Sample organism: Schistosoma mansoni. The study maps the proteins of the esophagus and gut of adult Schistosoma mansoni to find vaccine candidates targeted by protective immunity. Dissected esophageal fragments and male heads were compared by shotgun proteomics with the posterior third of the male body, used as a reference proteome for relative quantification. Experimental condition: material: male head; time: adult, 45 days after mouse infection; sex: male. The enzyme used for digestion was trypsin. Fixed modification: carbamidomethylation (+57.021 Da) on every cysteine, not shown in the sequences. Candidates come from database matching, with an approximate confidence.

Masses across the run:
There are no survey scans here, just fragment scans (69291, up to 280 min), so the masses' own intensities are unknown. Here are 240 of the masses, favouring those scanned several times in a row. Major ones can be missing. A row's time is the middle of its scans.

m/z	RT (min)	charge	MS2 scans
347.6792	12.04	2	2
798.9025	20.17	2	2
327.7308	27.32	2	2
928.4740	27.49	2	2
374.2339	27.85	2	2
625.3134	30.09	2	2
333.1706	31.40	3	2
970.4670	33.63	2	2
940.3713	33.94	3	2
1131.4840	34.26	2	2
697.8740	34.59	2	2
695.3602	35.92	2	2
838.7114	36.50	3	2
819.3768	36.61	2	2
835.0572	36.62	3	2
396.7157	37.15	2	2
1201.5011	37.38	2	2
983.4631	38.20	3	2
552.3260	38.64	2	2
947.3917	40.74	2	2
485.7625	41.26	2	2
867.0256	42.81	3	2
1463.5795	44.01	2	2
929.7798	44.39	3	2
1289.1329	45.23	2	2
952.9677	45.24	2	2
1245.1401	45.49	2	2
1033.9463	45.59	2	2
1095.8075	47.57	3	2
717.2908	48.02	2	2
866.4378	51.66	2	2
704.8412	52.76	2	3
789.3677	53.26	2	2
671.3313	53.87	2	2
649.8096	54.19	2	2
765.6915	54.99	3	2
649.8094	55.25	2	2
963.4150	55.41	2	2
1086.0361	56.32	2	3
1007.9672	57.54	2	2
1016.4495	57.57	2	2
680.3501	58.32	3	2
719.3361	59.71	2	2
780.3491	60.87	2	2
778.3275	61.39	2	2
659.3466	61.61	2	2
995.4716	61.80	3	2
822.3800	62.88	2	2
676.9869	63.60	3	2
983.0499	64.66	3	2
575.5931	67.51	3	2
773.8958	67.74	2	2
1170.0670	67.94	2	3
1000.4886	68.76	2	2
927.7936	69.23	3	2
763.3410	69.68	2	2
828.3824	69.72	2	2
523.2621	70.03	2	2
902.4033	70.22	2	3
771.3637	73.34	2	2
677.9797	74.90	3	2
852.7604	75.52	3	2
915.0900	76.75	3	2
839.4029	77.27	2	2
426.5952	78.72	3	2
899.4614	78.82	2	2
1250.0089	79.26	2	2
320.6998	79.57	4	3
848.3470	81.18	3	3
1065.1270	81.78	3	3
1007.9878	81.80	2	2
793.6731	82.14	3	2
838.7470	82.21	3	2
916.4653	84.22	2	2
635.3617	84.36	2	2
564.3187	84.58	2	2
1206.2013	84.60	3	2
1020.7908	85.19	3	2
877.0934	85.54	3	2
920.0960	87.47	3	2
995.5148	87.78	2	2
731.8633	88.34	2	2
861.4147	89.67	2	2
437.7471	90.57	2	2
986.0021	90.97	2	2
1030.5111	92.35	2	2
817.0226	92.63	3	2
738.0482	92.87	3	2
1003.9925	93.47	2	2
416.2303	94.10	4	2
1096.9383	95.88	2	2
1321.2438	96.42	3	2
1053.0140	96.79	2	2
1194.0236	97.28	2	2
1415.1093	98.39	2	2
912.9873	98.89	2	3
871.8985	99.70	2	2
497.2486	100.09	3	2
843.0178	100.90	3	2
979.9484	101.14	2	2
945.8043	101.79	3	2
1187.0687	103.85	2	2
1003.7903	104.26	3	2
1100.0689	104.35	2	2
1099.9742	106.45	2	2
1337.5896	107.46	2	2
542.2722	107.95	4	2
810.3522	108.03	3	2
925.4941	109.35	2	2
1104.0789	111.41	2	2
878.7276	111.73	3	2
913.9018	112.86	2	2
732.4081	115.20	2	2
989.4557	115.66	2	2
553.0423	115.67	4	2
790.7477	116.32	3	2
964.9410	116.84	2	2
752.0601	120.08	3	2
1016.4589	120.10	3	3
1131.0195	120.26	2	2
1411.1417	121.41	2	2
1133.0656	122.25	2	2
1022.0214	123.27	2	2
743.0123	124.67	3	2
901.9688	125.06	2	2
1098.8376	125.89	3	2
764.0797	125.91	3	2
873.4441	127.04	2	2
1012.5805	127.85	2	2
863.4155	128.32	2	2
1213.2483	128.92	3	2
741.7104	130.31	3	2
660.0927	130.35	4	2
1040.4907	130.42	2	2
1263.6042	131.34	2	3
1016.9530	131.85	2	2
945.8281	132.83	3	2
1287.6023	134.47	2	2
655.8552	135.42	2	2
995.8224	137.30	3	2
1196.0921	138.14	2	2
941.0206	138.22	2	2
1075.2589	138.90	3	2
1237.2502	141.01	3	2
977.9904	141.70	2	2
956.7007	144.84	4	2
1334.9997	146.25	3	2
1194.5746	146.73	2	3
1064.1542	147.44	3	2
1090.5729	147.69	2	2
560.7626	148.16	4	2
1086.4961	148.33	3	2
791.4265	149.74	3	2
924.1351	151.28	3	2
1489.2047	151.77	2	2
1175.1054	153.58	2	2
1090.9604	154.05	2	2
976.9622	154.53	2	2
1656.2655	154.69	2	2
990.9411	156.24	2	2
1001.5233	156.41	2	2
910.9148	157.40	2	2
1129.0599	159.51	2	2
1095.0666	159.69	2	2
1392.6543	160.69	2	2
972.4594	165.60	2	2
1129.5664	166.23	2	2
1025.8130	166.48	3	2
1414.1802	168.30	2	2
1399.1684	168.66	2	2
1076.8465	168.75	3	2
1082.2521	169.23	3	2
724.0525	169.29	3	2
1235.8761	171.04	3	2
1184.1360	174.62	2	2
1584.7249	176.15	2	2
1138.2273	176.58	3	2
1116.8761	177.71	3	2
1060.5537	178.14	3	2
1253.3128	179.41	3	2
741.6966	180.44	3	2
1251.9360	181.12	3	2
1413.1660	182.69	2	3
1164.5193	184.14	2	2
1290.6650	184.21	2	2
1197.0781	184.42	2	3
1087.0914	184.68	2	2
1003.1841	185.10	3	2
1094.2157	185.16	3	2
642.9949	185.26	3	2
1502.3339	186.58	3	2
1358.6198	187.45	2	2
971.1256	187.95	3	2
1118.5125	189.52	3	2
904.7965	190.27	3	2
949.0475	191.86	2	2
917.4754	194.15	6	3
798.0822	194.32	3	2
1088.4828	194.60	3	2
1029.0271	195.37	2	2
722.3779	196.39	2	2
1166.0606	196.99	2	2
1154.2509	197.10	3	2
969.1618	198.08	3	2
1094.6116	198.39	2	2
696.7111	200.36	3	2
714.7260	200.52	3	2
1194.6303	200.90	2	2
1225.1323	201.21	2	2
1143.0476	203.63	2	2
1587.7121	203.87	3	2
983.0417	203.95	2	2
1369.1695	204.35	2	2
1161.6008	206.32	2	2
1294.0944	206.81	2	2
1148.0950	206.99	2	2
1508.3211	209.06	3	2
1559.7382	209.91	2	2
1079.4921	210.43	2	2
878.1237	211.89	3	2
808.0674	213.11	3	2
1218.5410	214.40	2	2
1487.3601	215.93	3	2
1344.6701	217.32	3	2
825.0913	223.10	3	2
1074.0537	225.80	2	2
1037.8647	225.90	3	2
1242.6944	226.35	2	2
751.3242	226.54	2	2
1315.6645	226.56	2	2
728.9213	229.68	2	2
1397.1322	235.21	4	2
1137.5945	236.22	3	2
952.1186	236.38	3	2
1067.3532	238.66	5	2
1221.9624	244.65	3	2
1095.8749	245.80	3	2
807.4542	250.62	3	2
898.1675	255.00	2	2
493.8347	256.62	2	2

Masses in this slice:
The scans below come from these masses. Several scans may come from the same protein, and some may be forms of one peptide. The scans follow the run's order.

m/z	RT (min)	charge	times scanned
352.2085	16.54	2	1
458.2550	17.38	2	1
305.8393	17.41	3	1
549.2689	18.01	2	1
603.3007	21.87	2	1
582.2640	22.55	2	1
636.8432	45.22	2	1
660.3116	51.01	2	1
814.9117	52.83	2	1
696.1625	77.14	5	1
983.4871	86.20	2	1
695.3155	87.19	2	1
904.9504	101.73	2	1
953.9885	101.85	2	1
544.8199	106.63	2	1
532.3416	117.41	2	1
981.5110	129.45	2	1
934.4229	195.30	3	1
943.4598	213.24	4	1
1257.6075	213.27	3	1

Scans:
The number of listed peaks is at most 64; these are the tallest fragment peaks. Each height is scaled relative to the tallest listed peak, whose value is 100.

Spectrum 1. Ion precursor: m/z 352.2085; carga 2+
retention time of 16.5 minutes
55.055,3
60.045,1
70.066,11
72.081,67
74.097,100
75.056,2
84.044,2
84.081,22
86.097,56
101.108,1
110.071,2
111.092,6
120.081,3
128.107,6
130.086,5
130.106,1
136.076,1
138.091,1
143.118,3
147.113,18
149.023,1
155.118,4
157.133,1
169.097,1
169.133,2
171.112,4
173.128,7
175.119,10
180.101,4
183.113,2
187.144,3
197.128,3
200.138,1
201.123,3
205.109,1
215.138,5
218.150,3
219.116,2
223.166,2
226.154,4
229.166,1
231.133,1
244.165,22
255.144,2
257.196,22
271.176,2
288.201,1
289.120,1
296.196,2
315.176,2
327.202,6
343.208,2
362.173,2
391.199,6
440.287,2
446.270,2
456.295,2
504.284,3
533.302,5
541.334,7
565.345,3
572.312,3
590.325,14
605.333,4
Labelled peaks: [(175.119, "y1"), (288.201, "y2"), (446.270, "y4"), (533.302, "y5"), (590.325, "y6"), (171.112, "b2"), (271.176, "y2-17"), (572.312, "y6-18"), (143.118, "a2"), (60.045, "immonium S"), (86.097, "immonium L/I")]
Peptide call: LGSGTIR
Confidence: secure
From: Small ribosomal subunit protein uS9 (C4QU02)

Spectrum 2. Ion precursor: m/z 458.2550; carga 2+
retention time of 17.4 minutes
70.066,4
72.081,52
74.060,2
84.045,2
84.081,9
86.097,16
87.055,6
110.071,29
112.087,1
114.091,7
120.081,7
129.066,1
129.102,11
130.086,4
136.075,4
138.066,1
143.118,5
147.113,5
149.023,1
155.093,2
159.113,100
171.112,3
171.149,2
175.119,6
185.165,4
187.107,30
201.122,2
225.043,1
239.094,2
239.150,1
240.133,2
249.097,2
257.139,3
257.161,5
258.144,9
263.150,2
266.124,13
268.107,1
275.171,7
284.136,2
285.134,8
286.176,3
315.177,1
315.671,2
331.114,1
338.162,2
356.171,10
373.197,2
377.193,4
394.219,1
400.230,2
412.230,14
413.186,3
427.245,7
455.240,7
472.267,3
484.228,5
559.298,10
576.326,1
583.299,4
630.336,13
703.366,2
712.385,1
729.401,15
Labelled peaks: [(147.113, "y1"), (275.171, "y2"), (412.230, "y3"), (559.298, "y4"), (630.336, "y5"), (315.671, "y5^2"), (729.401, "y6"), (187.107, "b2"), (286.176, "b3"), (129.102, "y1-18"), (130.086, "y1-17"), (257.161, "y2-18"), (258.144, "y2-17"), (394.219, "y3-18"), (159.113, "a2"), (143.118, "int(VA-28)"), (171.112, "int(VA)"), (257.139, "int(FH-28)"), (266.124, "int(HQ)"), (285.134, "int(FH)"), (356.171, "int(AFH)"), (455.240, "int(VAFH)"), (484.228, "int(AFHQ)"), (72.081, "immonium V"), (84.045, "immonium Q-17"), (84.081, "immonium K-17"), (110.071, "immonium H"), (120.081, "immonium F")]
Peptide call: SVVAFHQK
Confidence: secure
From: Small ribosomal subunit protein uS9 (C4QU02)

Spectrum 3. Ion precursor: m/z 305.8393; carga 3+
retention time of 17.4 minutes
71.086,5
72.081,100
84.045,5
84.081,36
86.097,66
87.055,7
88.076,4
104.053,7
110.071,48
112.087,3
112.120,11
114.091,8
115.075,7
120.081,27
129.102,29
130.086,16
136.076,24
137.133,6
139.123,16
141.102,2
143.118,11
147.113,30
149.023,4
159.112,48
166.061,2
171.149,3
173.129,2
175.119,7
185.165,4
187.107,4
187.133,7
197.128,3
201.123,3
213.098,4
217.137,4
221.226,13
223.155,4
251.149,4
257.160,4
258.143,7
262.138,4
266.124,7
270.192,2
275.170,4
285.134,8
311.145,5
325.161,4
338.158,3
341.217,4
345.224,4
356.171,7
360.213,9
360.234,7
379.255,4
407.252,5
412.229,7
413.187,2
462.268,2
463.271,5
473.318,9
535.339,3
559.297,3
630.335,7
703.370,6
Same neutral mass as scan 2, in a different charge state and at about the same time. Recurring here: scan 2's b2, y1, y2, y3, y4 and y5.
Labelled peaks: [(147.113, "y1"), (275.170, "y2"), (412.229, "y3"), (559.297, "y4"), (630.335, "y5"), (187.107, "b2"), (129.102, "y1-18"), (130.086, "y1-17"), (257.160, "y2-18"), (258.143, "y2-17"), (159.112, "a2"), (266.124, "int(HQ)"), (285.134, "int(FH)"), (356.171, "int(AFH)"), (72.081, "immonium V"), (84.045, "immonium Q-17"), (84.081, "immonium K-17"), (110.071, "immonium H"), (120.081, "immonium F")]
Peptide call: SVVAFHQK
Confidence: secure
From: Small ribosomal subunit protein uS9 (C4QU02)

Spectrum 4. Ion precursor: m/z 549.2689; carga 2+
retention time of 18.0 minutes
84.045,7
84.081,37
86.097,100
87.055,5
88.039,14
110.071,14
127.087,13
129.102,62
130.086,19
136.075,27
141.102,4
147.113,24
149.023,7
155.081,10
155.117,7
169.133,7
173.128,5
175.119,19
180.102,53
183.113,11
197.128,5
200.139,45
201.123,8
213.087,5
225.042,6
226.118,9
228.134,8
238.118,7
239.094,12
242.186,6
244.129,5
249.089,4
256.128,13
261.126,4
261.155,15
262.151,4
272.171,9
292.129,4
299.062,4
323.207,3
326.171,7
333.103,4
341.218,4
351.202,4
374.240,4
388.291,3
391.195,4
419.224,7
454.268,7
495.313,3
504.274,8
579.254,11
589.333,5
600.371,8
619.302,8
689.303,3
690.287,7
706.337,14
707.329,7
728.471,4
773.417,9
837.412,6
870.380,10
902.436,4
Labelled peaks: [(147.113, "y1"), (261.155, "y2"), (374.240, "y3"), (589.333, "y5"), (837.412, "y7"), (261.126, "b2"), (129.102, "y1-18"), (130.086, "y1-17"), (244.129, "y2-17"), (773.417, "y7-64"), (197.128, "b2-64"), (84.081, "immonium K-17"), (86.097, "immonium L/I"), (87.055, "immonium N")]
Peptide call: LM[Oxidation]TM[Oxidation]NTLNK
Confidence: secure
From: Sh3-containing grb2-like protein 3 (Endophilin III) (A0A5K4ECE5)
Looks chimeric with: NLYQCGNTK (2+, m/z 549.25): b2 228.134, b3 391.195, y4 419.224, y5 579.254, y7 870.380

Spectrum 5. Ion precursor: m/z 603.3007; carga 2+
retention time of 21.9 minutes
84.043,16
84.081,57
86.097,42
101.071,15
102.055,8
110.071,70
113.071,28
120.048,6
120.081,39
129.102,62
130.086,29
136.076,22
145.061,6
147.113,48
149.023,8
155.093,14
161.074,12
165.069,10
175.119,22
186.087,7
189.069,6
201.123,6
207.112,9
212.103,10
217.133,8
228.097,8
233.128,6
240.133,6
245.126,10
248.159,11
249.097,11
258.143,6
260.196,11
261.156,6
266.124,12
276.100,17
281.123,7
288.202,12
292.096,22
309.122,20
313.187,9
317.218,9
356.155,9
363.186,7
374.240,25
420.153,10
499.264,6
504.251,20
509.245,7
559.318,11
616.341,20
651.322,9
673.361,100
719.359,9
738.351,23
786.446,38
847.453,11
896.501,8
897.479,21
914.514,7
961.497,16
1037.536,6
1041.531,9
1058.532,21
Labelled peaks: [(147.113, "y1"), (260.196, "y2"), (317.218, "y3"), (374.240, "y4"), (559.318, "y6"), (616.341, "y7"), (673.361, "y8"), (786.446, "y9"), (145.061, "b2"), (292.096, "b3"), (420.153, "b4"), (129.102, "y1-18"), (130.086, "y1-17"), (897.479, "y10-17"), (228.097, "b3-64"), (356.155, "b4-64"), (84.043, "immonium Q-17"), (84.081, "immonium K-17"), (86.097, "immonium L/I"), (101.071, "immonium Q")]
Peptide call: SGM[Oxidation]QLGGGQGGLK
Confidence: secure
From: Coatomer subunit delta (A0A5K4F7M2)

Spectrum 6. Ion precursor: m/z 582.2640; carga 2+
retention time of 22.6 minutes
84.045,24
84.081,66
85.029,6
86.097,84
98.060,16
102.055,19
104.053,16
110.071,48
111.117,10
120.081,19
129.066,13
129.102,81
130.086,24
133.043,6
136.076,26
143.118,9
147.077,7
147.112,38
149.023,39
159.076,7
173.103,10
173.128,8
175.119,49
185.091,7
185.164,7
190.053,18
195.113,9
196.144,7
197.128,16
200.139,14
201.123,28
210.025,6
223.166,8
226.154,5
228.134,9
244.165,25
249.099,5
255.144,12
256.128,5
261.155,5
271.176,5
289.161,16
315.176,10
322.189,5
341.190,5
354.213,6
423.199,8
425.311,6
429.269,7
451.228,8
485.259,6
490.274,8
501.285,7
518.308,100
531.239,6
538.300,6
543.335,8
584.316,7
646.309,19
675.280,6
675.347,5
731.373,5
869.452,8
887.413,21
Labelled peaks: [(147.112, "y1"), (244.165, "y2"), (646.309, "y5"), (190.053, "b1"), (129.102, "y1-18"), (130.086, "y1-17"), (226.154, "y2-18"), (354.213, "y3-18"), (84.045, "immonium Q-17"), (84.081, "immonium K-17"), (104.053, "immonium M"), (133.043, "immonium C(cam)")]
Peptide call: [Acetyl]-M[Oxidation]QTVCNQPK
Confidence: probable
From: Small ribosomal subunit protein uS9 (C4QU02)

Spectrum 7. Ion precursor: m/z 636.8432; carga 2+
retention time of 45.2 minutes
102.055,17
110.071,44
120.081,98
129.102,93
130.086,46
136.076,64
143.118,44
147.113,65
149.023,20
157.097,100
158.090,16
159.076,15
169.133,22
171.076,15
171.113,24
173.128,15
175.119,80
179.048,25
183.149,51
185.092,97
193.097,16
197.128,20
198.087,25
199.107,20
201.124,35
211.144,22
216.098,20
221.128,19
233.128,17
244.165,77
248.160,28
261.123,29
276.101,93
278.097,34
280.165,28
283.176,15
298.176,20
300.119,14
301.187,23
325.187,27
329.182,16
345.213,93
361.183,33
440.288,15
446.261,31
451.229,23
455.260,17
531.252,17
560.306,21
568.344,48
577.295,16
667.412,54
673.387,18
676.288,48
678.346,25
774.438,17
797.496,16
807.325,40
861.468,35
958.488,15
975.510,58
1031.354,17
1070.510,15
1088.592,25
Labelled peaks: [(147.113, "y1"), (248.160, "y2"), (345.213, "y3"), (446.261, "y4"), (560.306, "y5"), (673.387, "y6"), (774.438, "y7"), (861.468, "y8"), (975.510, "y9"), (1088.592, "y10"), (185.092, "b2"), (298.176, "b3"), (129.102, "y1-18"), (130.086, "y1-17"), (958.488, "y9-17"), (280.165, "b3-18"), (157.097, "a2"), (325.187, "int(PLN)"), (329.182, "int(TLN)")]
Peptide call: SPLNSTLNTPTK
Confidence: secure
From: Sh3-containing grb2-like protein 3 (Endophilin III) (A0A5K4ECE5)

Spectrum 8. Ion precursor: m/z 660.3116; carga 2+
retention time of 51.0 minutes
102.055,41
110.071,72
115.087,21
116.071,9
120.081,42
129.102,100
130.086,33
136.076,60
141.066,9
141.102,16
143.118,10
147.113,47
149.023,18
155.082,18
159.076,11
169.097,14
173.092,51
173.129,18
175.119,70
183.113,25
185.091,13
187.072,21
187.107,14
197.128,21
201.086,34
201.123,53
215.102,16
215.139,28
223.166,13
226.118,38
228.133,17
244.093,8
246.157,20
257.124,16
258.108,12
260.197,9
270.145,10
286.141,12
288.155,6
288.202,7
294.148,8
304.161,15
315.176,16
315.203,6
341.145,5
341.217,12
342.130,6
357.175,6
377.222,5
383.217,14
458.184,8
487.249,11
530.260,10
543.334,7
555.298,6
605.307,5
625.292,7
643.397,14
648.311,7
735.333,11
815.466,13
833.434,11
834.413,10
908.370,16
Labelled peaks: [(147.113, "y1"), (377.222, "y3"), (735.333, "y6"), (201.086, "b2"), (258.108, "b3"), (129.102, "y1-18"), (130.086, "y1-17"), (173.092, "a2"), (102.055, "immonium E")]
Peptide call: AEGEVVNEDVMK
Confidence: secure
From: Coatomer subunit delta (A0A5K4F7M2)

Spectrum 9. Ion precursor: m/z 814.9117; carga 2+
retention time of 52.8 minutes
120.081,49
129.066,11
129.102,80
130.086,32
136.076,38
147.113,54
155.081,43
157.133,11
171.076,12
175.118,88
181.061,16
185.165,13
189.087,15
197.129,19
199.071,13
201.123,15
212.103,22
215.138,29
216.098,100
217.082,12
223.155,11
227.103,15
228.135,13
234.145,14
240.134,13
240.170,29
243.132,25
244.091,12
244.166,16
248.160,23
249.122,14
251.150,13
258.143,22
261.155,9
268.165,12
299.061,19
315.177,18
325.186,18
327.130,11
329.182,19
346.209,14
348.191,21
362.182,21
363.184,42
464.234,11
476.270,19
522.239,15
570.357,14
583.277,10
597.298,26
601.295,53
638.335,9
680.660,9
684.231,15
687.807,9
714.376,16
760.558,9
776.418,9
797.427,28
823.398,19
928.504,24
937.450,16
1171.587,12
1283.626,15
Labelled peaks: [(147.113, "y1"), (248.160, "y2"), (363.184, "y3"), (464.234, "y4"), (601.295, "y5"), (714.376, "y6"), (928.504, "y8"), (1171.587, "y10"), (216.098, "b2"), (329.182, "b3"), (129.102, "y1-18"), (130.086, "y1-17"), (583.277, "y5-18"), (1283.626, "y11-17"), (199.071, "b2-17")]
Peptide call: SQLENETLLHTDTK
Confidence: secure
From: LTD domain-containing protein (A0A5K4FB57)

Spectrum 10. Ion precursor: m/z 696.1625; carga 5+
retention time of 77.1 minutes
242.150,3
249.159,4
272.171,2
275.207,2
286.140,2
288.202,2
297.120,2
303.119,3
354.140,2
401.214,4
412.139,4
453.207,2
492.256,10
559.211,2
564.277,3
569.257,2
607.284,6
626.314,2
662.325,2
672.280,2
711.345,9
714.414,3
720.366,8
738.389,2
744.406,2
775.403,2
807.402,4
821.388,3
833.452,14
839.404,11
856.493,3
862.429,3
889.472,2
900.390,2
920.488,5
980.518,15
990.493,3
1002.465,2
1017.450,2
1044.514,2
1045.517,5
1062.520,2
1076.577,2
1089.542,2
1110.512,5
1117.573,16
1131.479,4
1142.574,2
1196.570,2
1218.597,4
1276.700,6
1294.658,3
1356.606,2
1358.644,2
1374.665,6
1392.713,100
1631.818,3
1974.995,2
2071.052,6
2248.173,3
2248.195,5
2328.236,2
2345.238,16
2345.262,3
Labelled peaks: [(275.207, "y2"), (714.414, "y6"), (2248.195, "y19"), (2345.238, "y20"), (242.150, "b2"), (2328.236, "y20-17"), (626.314, "b6-18")]
Peptide call: IQVDTSICTNPPNEHRPPVQLQTHPNIDKK
Confidence: uncertain
From: Coatomer subunit delta (A0A5K4F7M2), if the peptide is right

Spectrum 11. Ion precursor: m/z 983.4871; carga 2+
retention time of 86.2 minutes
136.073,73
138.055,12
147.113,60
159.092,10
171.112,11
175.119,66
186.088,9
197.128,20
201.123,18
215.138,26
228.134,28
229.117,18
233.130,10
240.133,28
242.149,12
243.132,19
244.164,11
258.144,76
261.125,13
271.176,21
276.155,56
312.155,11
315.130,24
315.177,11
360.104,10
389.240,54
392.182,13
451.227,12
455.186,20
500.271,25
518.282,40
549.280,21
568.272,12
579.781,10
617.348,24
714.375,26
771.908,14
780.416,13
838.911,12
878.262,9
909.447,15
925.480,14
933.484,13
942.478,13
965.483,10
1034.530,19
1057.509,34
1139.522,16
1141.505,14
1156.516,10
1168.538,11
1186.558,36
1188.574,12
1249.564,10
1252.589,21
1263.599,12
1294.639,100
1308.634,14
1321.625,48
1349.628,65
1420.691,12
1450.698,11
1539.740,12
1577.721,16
Labelled peaks: [(147.113, "y1"), (276.155, "y2"), (389.240, "y3"), (518.282, "y4"), (617.348, "y5"), (780.416, "y6"), (909.447, "y7"), (1139.522, "y9"), (1252.589, "y10"), (171.112, "b2"), (228.134, "b3"), (714.375, "b8"), (942.478, "b10"), (1057.509, "b11"), (1186.558, "b12"), (1349.628, "b13"), (1577.721, "b15"), (258.144, "y2-18"), (500.271, "y4-18"), (568.272, "b7-18"), (1168.538, "b12-18"), (1321.625, "a13"), (186.088, "int(GGA)"), (201.123, "int(LD-28)"), (215.138, "int(EI-28)"), (229.117, "int(LD)"), (243.132, "int(EI)"), (315.130, "int(GGAE)"), (360.104, "int(DDE)"), (392.182, "int(EYV)"), (136.073, "immonium Y")]
Peptide call: IGGAEGTKLDDEYVEIEK
Confidence: secure
From: Sh3-containing grb2-like protein 3 (Endophilin III) (A0A5K4ECE5)

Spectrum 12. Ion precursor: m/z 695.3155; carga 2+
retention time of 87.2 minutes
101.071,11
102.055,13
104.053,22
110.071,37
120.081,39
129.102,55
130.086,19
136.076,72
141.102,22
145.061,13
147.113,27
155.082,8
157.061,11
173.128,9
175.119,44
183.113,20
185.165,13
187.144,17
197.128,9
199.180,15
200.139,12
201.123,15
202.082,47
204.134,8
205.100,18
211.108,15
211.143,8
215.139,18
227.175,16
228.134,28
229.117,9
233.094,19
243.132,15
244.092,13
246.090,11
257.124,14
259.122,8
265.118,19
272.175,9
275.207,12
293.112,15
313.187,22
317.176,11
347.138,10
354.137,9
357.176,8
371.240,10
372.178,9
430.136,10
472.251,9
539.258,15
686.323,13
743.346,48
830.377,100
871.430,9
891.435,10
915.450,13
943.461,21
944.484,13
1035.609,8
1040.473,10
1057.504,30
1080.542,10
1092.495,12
Labelled peaks: [(175.119, "y1"), (539.258, "y4"), (686.323, "y5"), (743.346, "y6"), (372.178, "y6^2"), (830.377, "y7"), (943.461, "y8"), (1057.504, "y9"), (145.061, "b2"), (202.082, "b3"), (1040.473, "y9-17"), (430.136, "b5-17"), (173.128, "int(LS-28)"), (183.113, "int(LS-18)"), (200.139, "int(NL-28)"), (201.123, "int(LS)"), (228.134, "int(NL)"), (246.090, "int(MN)"), (104.053, "immonium M"), (120.081, "immonium F"), (136.076, "immonium Y")]
Peptide call: SGGMNLSGFSNYR
Confidence: secure
From: Coatomer subunit delta (A0A5K4F7M2)

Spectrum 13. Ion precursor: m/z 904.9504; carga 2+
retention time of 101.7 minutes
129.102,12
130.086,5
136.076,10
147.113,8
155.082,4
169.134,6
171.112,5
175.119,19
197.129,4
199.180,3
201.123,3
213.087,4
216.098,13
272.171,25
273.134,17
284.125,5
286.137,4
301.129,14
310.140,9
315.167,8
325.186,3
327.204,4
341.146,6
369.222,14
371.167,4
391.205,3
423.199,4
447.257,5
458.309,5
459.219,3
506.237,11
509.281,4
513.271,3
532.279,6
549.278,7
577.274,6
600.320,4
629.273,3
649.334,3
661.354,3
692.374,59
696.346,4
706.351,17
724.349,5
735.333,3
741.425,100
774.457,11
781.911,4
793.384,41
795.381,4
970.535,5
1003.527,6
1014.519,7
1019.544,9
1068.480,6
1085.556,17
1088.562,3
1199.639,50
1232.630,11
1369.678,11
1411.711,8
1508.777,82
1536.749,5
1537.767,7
Labelled peaks: [(175.119, "y1"), (458.309, "y4"), (741.425, "y7"), (1014.519, "y10"), (1085.556, "y11"), (1232.630, "y12"), (1369.678, "y13"), (341.146, "b4"), (577.274, "b6"), (724.349, "b7"), (795.381, "b8"), (1068.480, "b11"), (216.098, "a3"), (549.278, "a6"), (696.346, "a7"), (284.125, "int(ADP)")]
Peptide call: ADGPVHFASADPGEGLLR
Confidence: probable
From: LTD domain-containing protein (A0A5K4FB57)

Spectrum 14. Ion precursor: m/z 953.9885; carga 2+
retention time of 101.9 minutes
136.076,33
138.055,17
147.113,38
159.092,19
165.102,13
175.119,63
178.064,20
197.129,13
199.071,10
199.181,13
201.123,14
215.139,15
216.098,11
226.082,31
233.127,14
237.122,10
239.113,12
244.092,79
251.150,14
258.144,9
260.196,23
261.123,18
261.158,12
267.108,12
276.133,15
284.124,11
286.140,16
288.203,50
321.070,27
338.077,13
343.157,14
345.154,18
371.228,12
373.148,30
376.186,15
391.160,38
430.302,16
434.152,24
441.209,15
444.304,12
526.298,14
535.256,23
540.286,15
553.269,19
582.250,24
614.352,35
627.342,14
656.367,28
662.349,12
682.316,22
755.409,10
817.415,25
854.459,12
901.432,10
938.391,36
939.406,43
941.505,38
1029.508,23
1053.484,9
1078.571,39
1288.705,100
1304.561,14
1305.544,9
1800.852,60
Labelled peaks: [(147.113, "y1"), (260.196, "y2"), (526.298, "y4"), (627.342, "y5"), (755.409, "y6"), (854.459, "y7"), (941.505, "y8"), (1078.571, "y9"), (1288.705, "y11"), (244.092, "b2"), (391.160, "b3"), (1053.484, "b9"), (371.228, "y3-18"), (226.082, "b2-18"), (373.148, "b3-18"), (216.098, "a2"), (376.186, "int(FLD)")]
Peptide call: ENFLDPLHSVQTHELK
Confidence: secure
From: Sh3-containing grb2-like protein 3 (Endophilin III) (A0A5K4ECE5)

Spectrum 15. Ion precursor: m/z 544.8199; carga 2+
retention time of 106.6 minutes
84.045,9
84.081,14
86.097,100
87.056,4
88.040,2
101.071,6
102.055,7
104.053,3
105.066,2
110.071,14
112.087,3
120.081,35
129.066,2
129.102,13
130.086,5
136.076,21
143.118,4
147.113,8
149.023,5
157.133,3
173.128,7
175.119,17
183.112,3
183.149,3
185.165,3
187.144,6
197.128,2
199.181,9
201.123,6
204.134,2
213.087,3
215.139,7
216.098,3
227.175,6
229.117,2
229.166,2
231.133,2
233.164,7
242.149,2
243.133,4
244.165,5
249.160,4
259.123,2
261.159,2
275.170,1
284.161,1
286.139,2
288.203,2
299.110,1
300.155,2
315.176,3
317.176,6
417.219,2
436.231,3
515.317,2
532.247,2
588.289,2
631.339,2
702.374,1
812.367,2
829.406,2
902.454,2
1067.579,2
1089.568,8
Labelled peaks: [(147.113, "y1"), (244.165, "y2"), (243.133, "b2"), (300.155, "b3"), (129.102, "y1-18"), (130.086, "y1-17"), (215.139, "a2"), (199.181, "int(LI-28)"), (227.175, "int(LI)"), (84.045, "immonium E-18"), (84.081, "immonium K-17"), (86.097, "immonium L/I"), (102.055, "immonium E"), (120.081, "immonium F")]
Peptide call: IEGLIATFPK
Confidence: probable
From: Coatomer subunit delta (A0A5K4F7M2)

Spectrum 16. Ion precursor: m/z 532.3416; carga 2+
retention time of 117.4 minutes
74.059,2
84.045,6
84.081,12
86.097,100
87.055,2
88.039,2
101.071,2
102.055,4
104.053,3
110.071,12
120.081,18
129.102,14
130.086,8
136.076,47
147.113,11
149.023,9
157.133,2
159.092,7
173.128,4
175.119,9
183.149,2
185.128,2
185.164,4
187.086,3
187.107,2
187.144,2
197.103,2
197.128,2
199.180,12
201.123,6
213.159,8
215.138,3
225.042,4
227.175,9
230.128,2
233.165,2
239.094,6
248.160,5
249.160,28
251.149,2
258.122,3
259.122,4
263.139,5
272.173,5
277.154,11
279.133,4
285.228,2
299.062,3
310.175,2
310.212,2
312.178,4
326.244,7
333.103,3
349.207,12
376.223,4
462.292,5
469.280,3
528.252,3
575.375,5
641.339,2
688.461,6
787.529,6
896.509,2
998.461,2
Labelled peaks: [(147.113, "y1"), (248.160, "y2"), (349.207, "y3"), (462.292, "y4"), (575.375, "y5"), (688.461, "y6"), (787.529, "y7"), (277.154, "b2"), (376.223, "b3"), (129.102, "y1-18"), (130.086, "y1-17"), (249.160, "a2"), (185.164, "int(VL-28)"), (187.144, "int(IT-28)"), (197.128, "int(IT-18)"), (199.180, "int(LL-28)"), (213.159, "int(VL)"), (215.138, "int(IT)"), (227.175, "int(LL)"), (263.139, "int(YV)"), (326.244, "int(VLL)"), (74.059, "immonium T"), (84.081, "immonium K-17"), (86.097, "immonium L/I"), (136.076, "immonium Y")]
Peptide call: LYVLLITTK
Confidence: secure
From: Coatomer subunit delta (A0A5K4F7M2)

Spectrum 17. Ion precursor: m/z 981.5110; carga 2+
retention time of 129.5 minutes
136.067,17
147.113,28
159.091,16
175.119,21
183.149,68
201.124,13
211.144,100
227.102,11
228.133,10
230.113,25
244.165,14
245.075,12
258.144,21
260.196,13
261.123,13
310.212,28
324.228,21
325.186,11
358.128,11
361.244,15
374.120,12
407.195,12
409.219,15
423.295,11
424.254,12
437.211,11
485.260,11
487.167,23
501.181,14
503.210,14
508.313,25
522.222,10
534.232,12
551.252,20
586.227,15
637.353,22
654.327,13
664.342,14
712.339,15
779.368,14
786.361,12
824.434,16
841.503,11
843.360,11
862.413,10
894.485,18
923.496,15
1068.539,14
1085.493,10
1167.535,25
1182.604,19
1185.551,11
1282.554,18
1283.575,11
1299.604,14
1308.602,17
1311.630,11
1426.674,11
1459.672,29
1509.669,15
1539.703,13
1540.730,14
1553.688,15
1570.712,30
Labelled peaks: [(147.113, "y1"), (260.196, "y2"), (361.244, "y3"), (508.313, "y4"), (637.353, "y5"), (1182.604, "y11"), (1311.630, "y12"), (1539.703, "y14"), (211.144, "b2"), (324.228, "b3"), (423.295, "b4"), (1068.539, "b10"), (183.149, "a2"), (258.144, "int(GSL)"), (310.212, "int(PIV)"), (424.254, "int(PIVN)")]
Peptide call: IPIVNNENSSGSLEFTLK
Confidence: secure
From: Coatomer subunit delta (A0A5K4F7M2)

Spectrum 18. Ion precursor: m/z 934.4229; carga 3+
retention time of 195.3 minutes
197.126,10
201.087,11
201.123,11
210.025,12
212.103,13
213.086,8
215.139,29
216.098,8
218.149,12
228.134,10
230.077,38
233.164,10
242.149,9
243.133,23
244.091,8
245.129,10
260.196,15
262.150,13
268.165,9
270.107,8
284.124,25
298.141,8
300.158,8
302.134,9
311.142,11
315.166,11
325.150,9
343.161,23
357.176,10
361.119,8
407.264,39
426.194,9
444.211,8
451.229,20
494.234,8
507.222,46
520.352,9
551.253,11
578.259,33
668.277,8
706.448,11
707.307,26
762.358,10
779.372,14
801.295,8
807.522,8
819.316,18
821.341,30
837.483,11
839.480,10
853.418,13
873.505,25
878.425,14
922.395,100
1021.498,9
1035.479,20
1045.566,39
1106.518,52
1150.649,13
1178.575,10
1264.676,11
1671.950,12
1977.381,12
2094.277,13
Labelled peaks: [(218.149, "y2"), (507.222, "y4"), (578.259, "y5"), (707.307, "y6"), (821.341, "y7"), (922.395, "y8"), (1035.479, "y9"), (1106.518, "y10"), (230.077, "b3"), (343.161, "b4"), (819.316, "b8"), (201.123, "y2-17"), (325.150, "b4-18"), (801.295, "b8-18"), (315.166, "a4"), (228.134, "int(GGL)"), (357.176, "int(GGLE)"), (361.119, "int(EAC)")]
Peptide call: DGGLESMELQGTMFAQAITNEACEAK
Confidence: probable
From: Coatomer subunit delta (A0A5K4F7M2)

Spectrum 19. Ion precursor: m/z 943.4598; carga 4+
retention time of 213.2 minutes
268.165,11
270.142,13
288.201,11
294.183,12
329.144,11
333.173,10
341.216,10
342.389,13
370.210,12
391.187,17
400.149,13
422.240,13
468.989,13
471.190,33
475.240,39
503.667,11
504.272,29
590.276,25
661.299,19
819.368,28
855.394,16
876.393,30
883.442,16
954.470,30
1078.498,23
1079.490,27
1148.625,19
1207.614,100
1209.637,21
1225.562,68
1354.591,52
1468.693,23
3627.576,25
Labelled peaks: [(475.240, "y3"), (590.276, "y4"), (661.299, "y5"), (876.393, "y7"), (1078.498, "y9"), (1225.562, "y10"), (1354.591, "y11"), (329.144, "int(AEQ)")]
Peptide call: ALAEQAMINFLNSETDQVQSLLEFTTSQADYHR
Confidence: uncertain
From: Sh3-containing grb2-like protein 3 (Endophilin III) (A0A5K4ECE5), if the peptide is right

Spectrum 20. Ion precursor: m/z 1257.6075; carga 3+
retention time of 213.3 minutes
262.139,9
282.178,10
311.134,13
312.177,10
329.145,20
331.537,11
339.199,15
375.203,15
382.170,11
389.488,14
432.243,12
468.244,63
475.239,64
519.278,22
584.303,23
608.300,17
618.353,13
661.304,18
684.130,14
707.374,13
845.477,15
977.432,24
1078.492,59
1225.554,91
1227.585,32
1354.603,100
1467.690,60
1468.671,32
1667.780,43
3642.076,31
Labelled peaks: [(312.177, "y2"), (475.239, "y3"), (661.304, "y5"), (977.432, "y8"), (1078.492, "y9"), (1225.554, "y10"), (1354.603, "y11"), (1467.690, "y12"), (1667.780, "y14"), (584.303, "b6"), (311.134, "int(AEQ-18)"), (329.145, "int(AEQ)"), (375.203, "int(INF)")]
Peptide call: ALAEQAMINFLNSETDQVQSLLEFTTSQADYHR
Confidence: probable
From: Sh3-containing grb2-like protein 3 (Endophilin III) (A0A5K4ECE5)

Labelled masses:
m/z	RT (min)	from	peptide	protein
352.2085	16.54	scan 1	LGSGTIR	Small ribosomal subunit protein uS9 (C4QU02)
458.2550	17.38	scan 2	SVVAFHQK	Small ribosomal subunit protein uS9 (C4QU02)
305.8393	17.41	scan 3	SVVAFHQK	Small ribosomal subunit protein uS9 (C4QU02)
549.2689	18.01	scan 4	LM[Oxidation]TM[Oxidation]NTLNK	Sh3-containing grb2-like protein 3 (Endophilin III) (A0A5K4ECE5)
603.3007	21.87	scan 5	SGM[Oxidation]QLGGGQGGLK	Coatomer subunit delta (A0A5K4F7M2)
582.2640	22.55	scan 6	[Acetyl]-M[Oxidation]QTVCNQPK	Small ribosomal subunit protein uS9 (C4QU02)
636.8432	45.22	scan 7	SPLNSTLNTPTK	Sh3-containing grb2-like protein 3 (Endophilin III) (A0A5K4ECE5)
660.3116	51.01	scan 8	AEGEVVNEDVMK	Coatomer subunit delta (A0A5K4F7M2)
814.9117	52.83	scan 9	SQLENETLLHTDTK	LTD domain-containing protein (A0A5K4FB57)
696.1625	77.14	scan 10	IQVDTSICTNPPNEHRPPVQLQTHPNIDKK (uncertain)	Coatomer subunit delta (A0A5K4F7M2), if the peptide is right
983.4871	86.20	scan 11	IGGAEGTKLDDEYVEIEK	Sh3-containing grb2-like protein 3 (Endophilin III) (A0A5K4ECE5)
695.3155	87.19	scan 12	SGGMNLSGFSNYR	Coatomer subunit delta (A0A5K4F7M2)
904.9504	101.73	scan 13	ADGPVHFASADPGEGLLR	LTD domain-containing protein (A0A5K4FB57)
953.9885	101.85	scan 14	ENFLDPLHSVQTHELK	Sh3-containing grb2-like protein 3 (Endophilin III) (A0A5K4ECE5)
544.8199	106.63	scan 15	IEGLIATFPK	Coatomer subunit delta (A0A5K4F7M2)
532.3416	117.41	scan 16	LYVLLITTK	Coatomer subunit delta (A0A5K4F7M2)
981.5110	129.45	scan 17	IPIVNNENSSGSLEFTLK	Coatomer subunit delta (A0A5K4F7M2)
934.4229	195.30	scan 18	DGGLESMELQGTMFAQAITNEACEAK	Coatomer subunit delta (A0A5K4F7M2)
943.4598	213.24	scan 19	ALAEQAMINFLNSETDQVQSLLEFTTSQADYHR (uncertain)	Sh3-containing grb2-like protein 3 (Endophilin III) (A0A5K4ECE5), if the peptide is right
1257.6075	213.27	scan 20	ALAEQAMINFLNSETDQVQSLLEFTTSQADYHR	Sh3-containing grb2-like protein 3 (Endophilin III) (A0A5K4ECE5)

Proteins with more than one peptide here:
- Scans 1, 2, 3 and 6: 3 peptides of Small ribosomal subunit protein uS9 (C4QU02). These scans cover residues 1-9, 32-38 and 96-103 of its 151 residues.
- Scans 4, 7, 11, 14 and 20: 5 peptides of Sh3-containing grb2-like protein 3 (Endophilin III) (A0A5K4ECE5). These scans cover residues 40-57, 87-95, 156-171, 220-252 and 298-309 of its 375 residues. Scan 19 may belong here too.
- Scans 5, 8, 12, 15, 16, 17 and 18: 7 peptides of Coatomer subunit delta (A0A5K4F7M2). These scans cover residues 29-38, 64-72, 177-189, 238-250, 261-272, 317-342 and 478-495 of its 551 residues. Scan 10 may belong here too.
- Scans 9 and 13: 2 peptides of LTD domain-containing protein (A0A5K4FB57). These scans cover residues 186-199 and 505-522 of its 739 residues.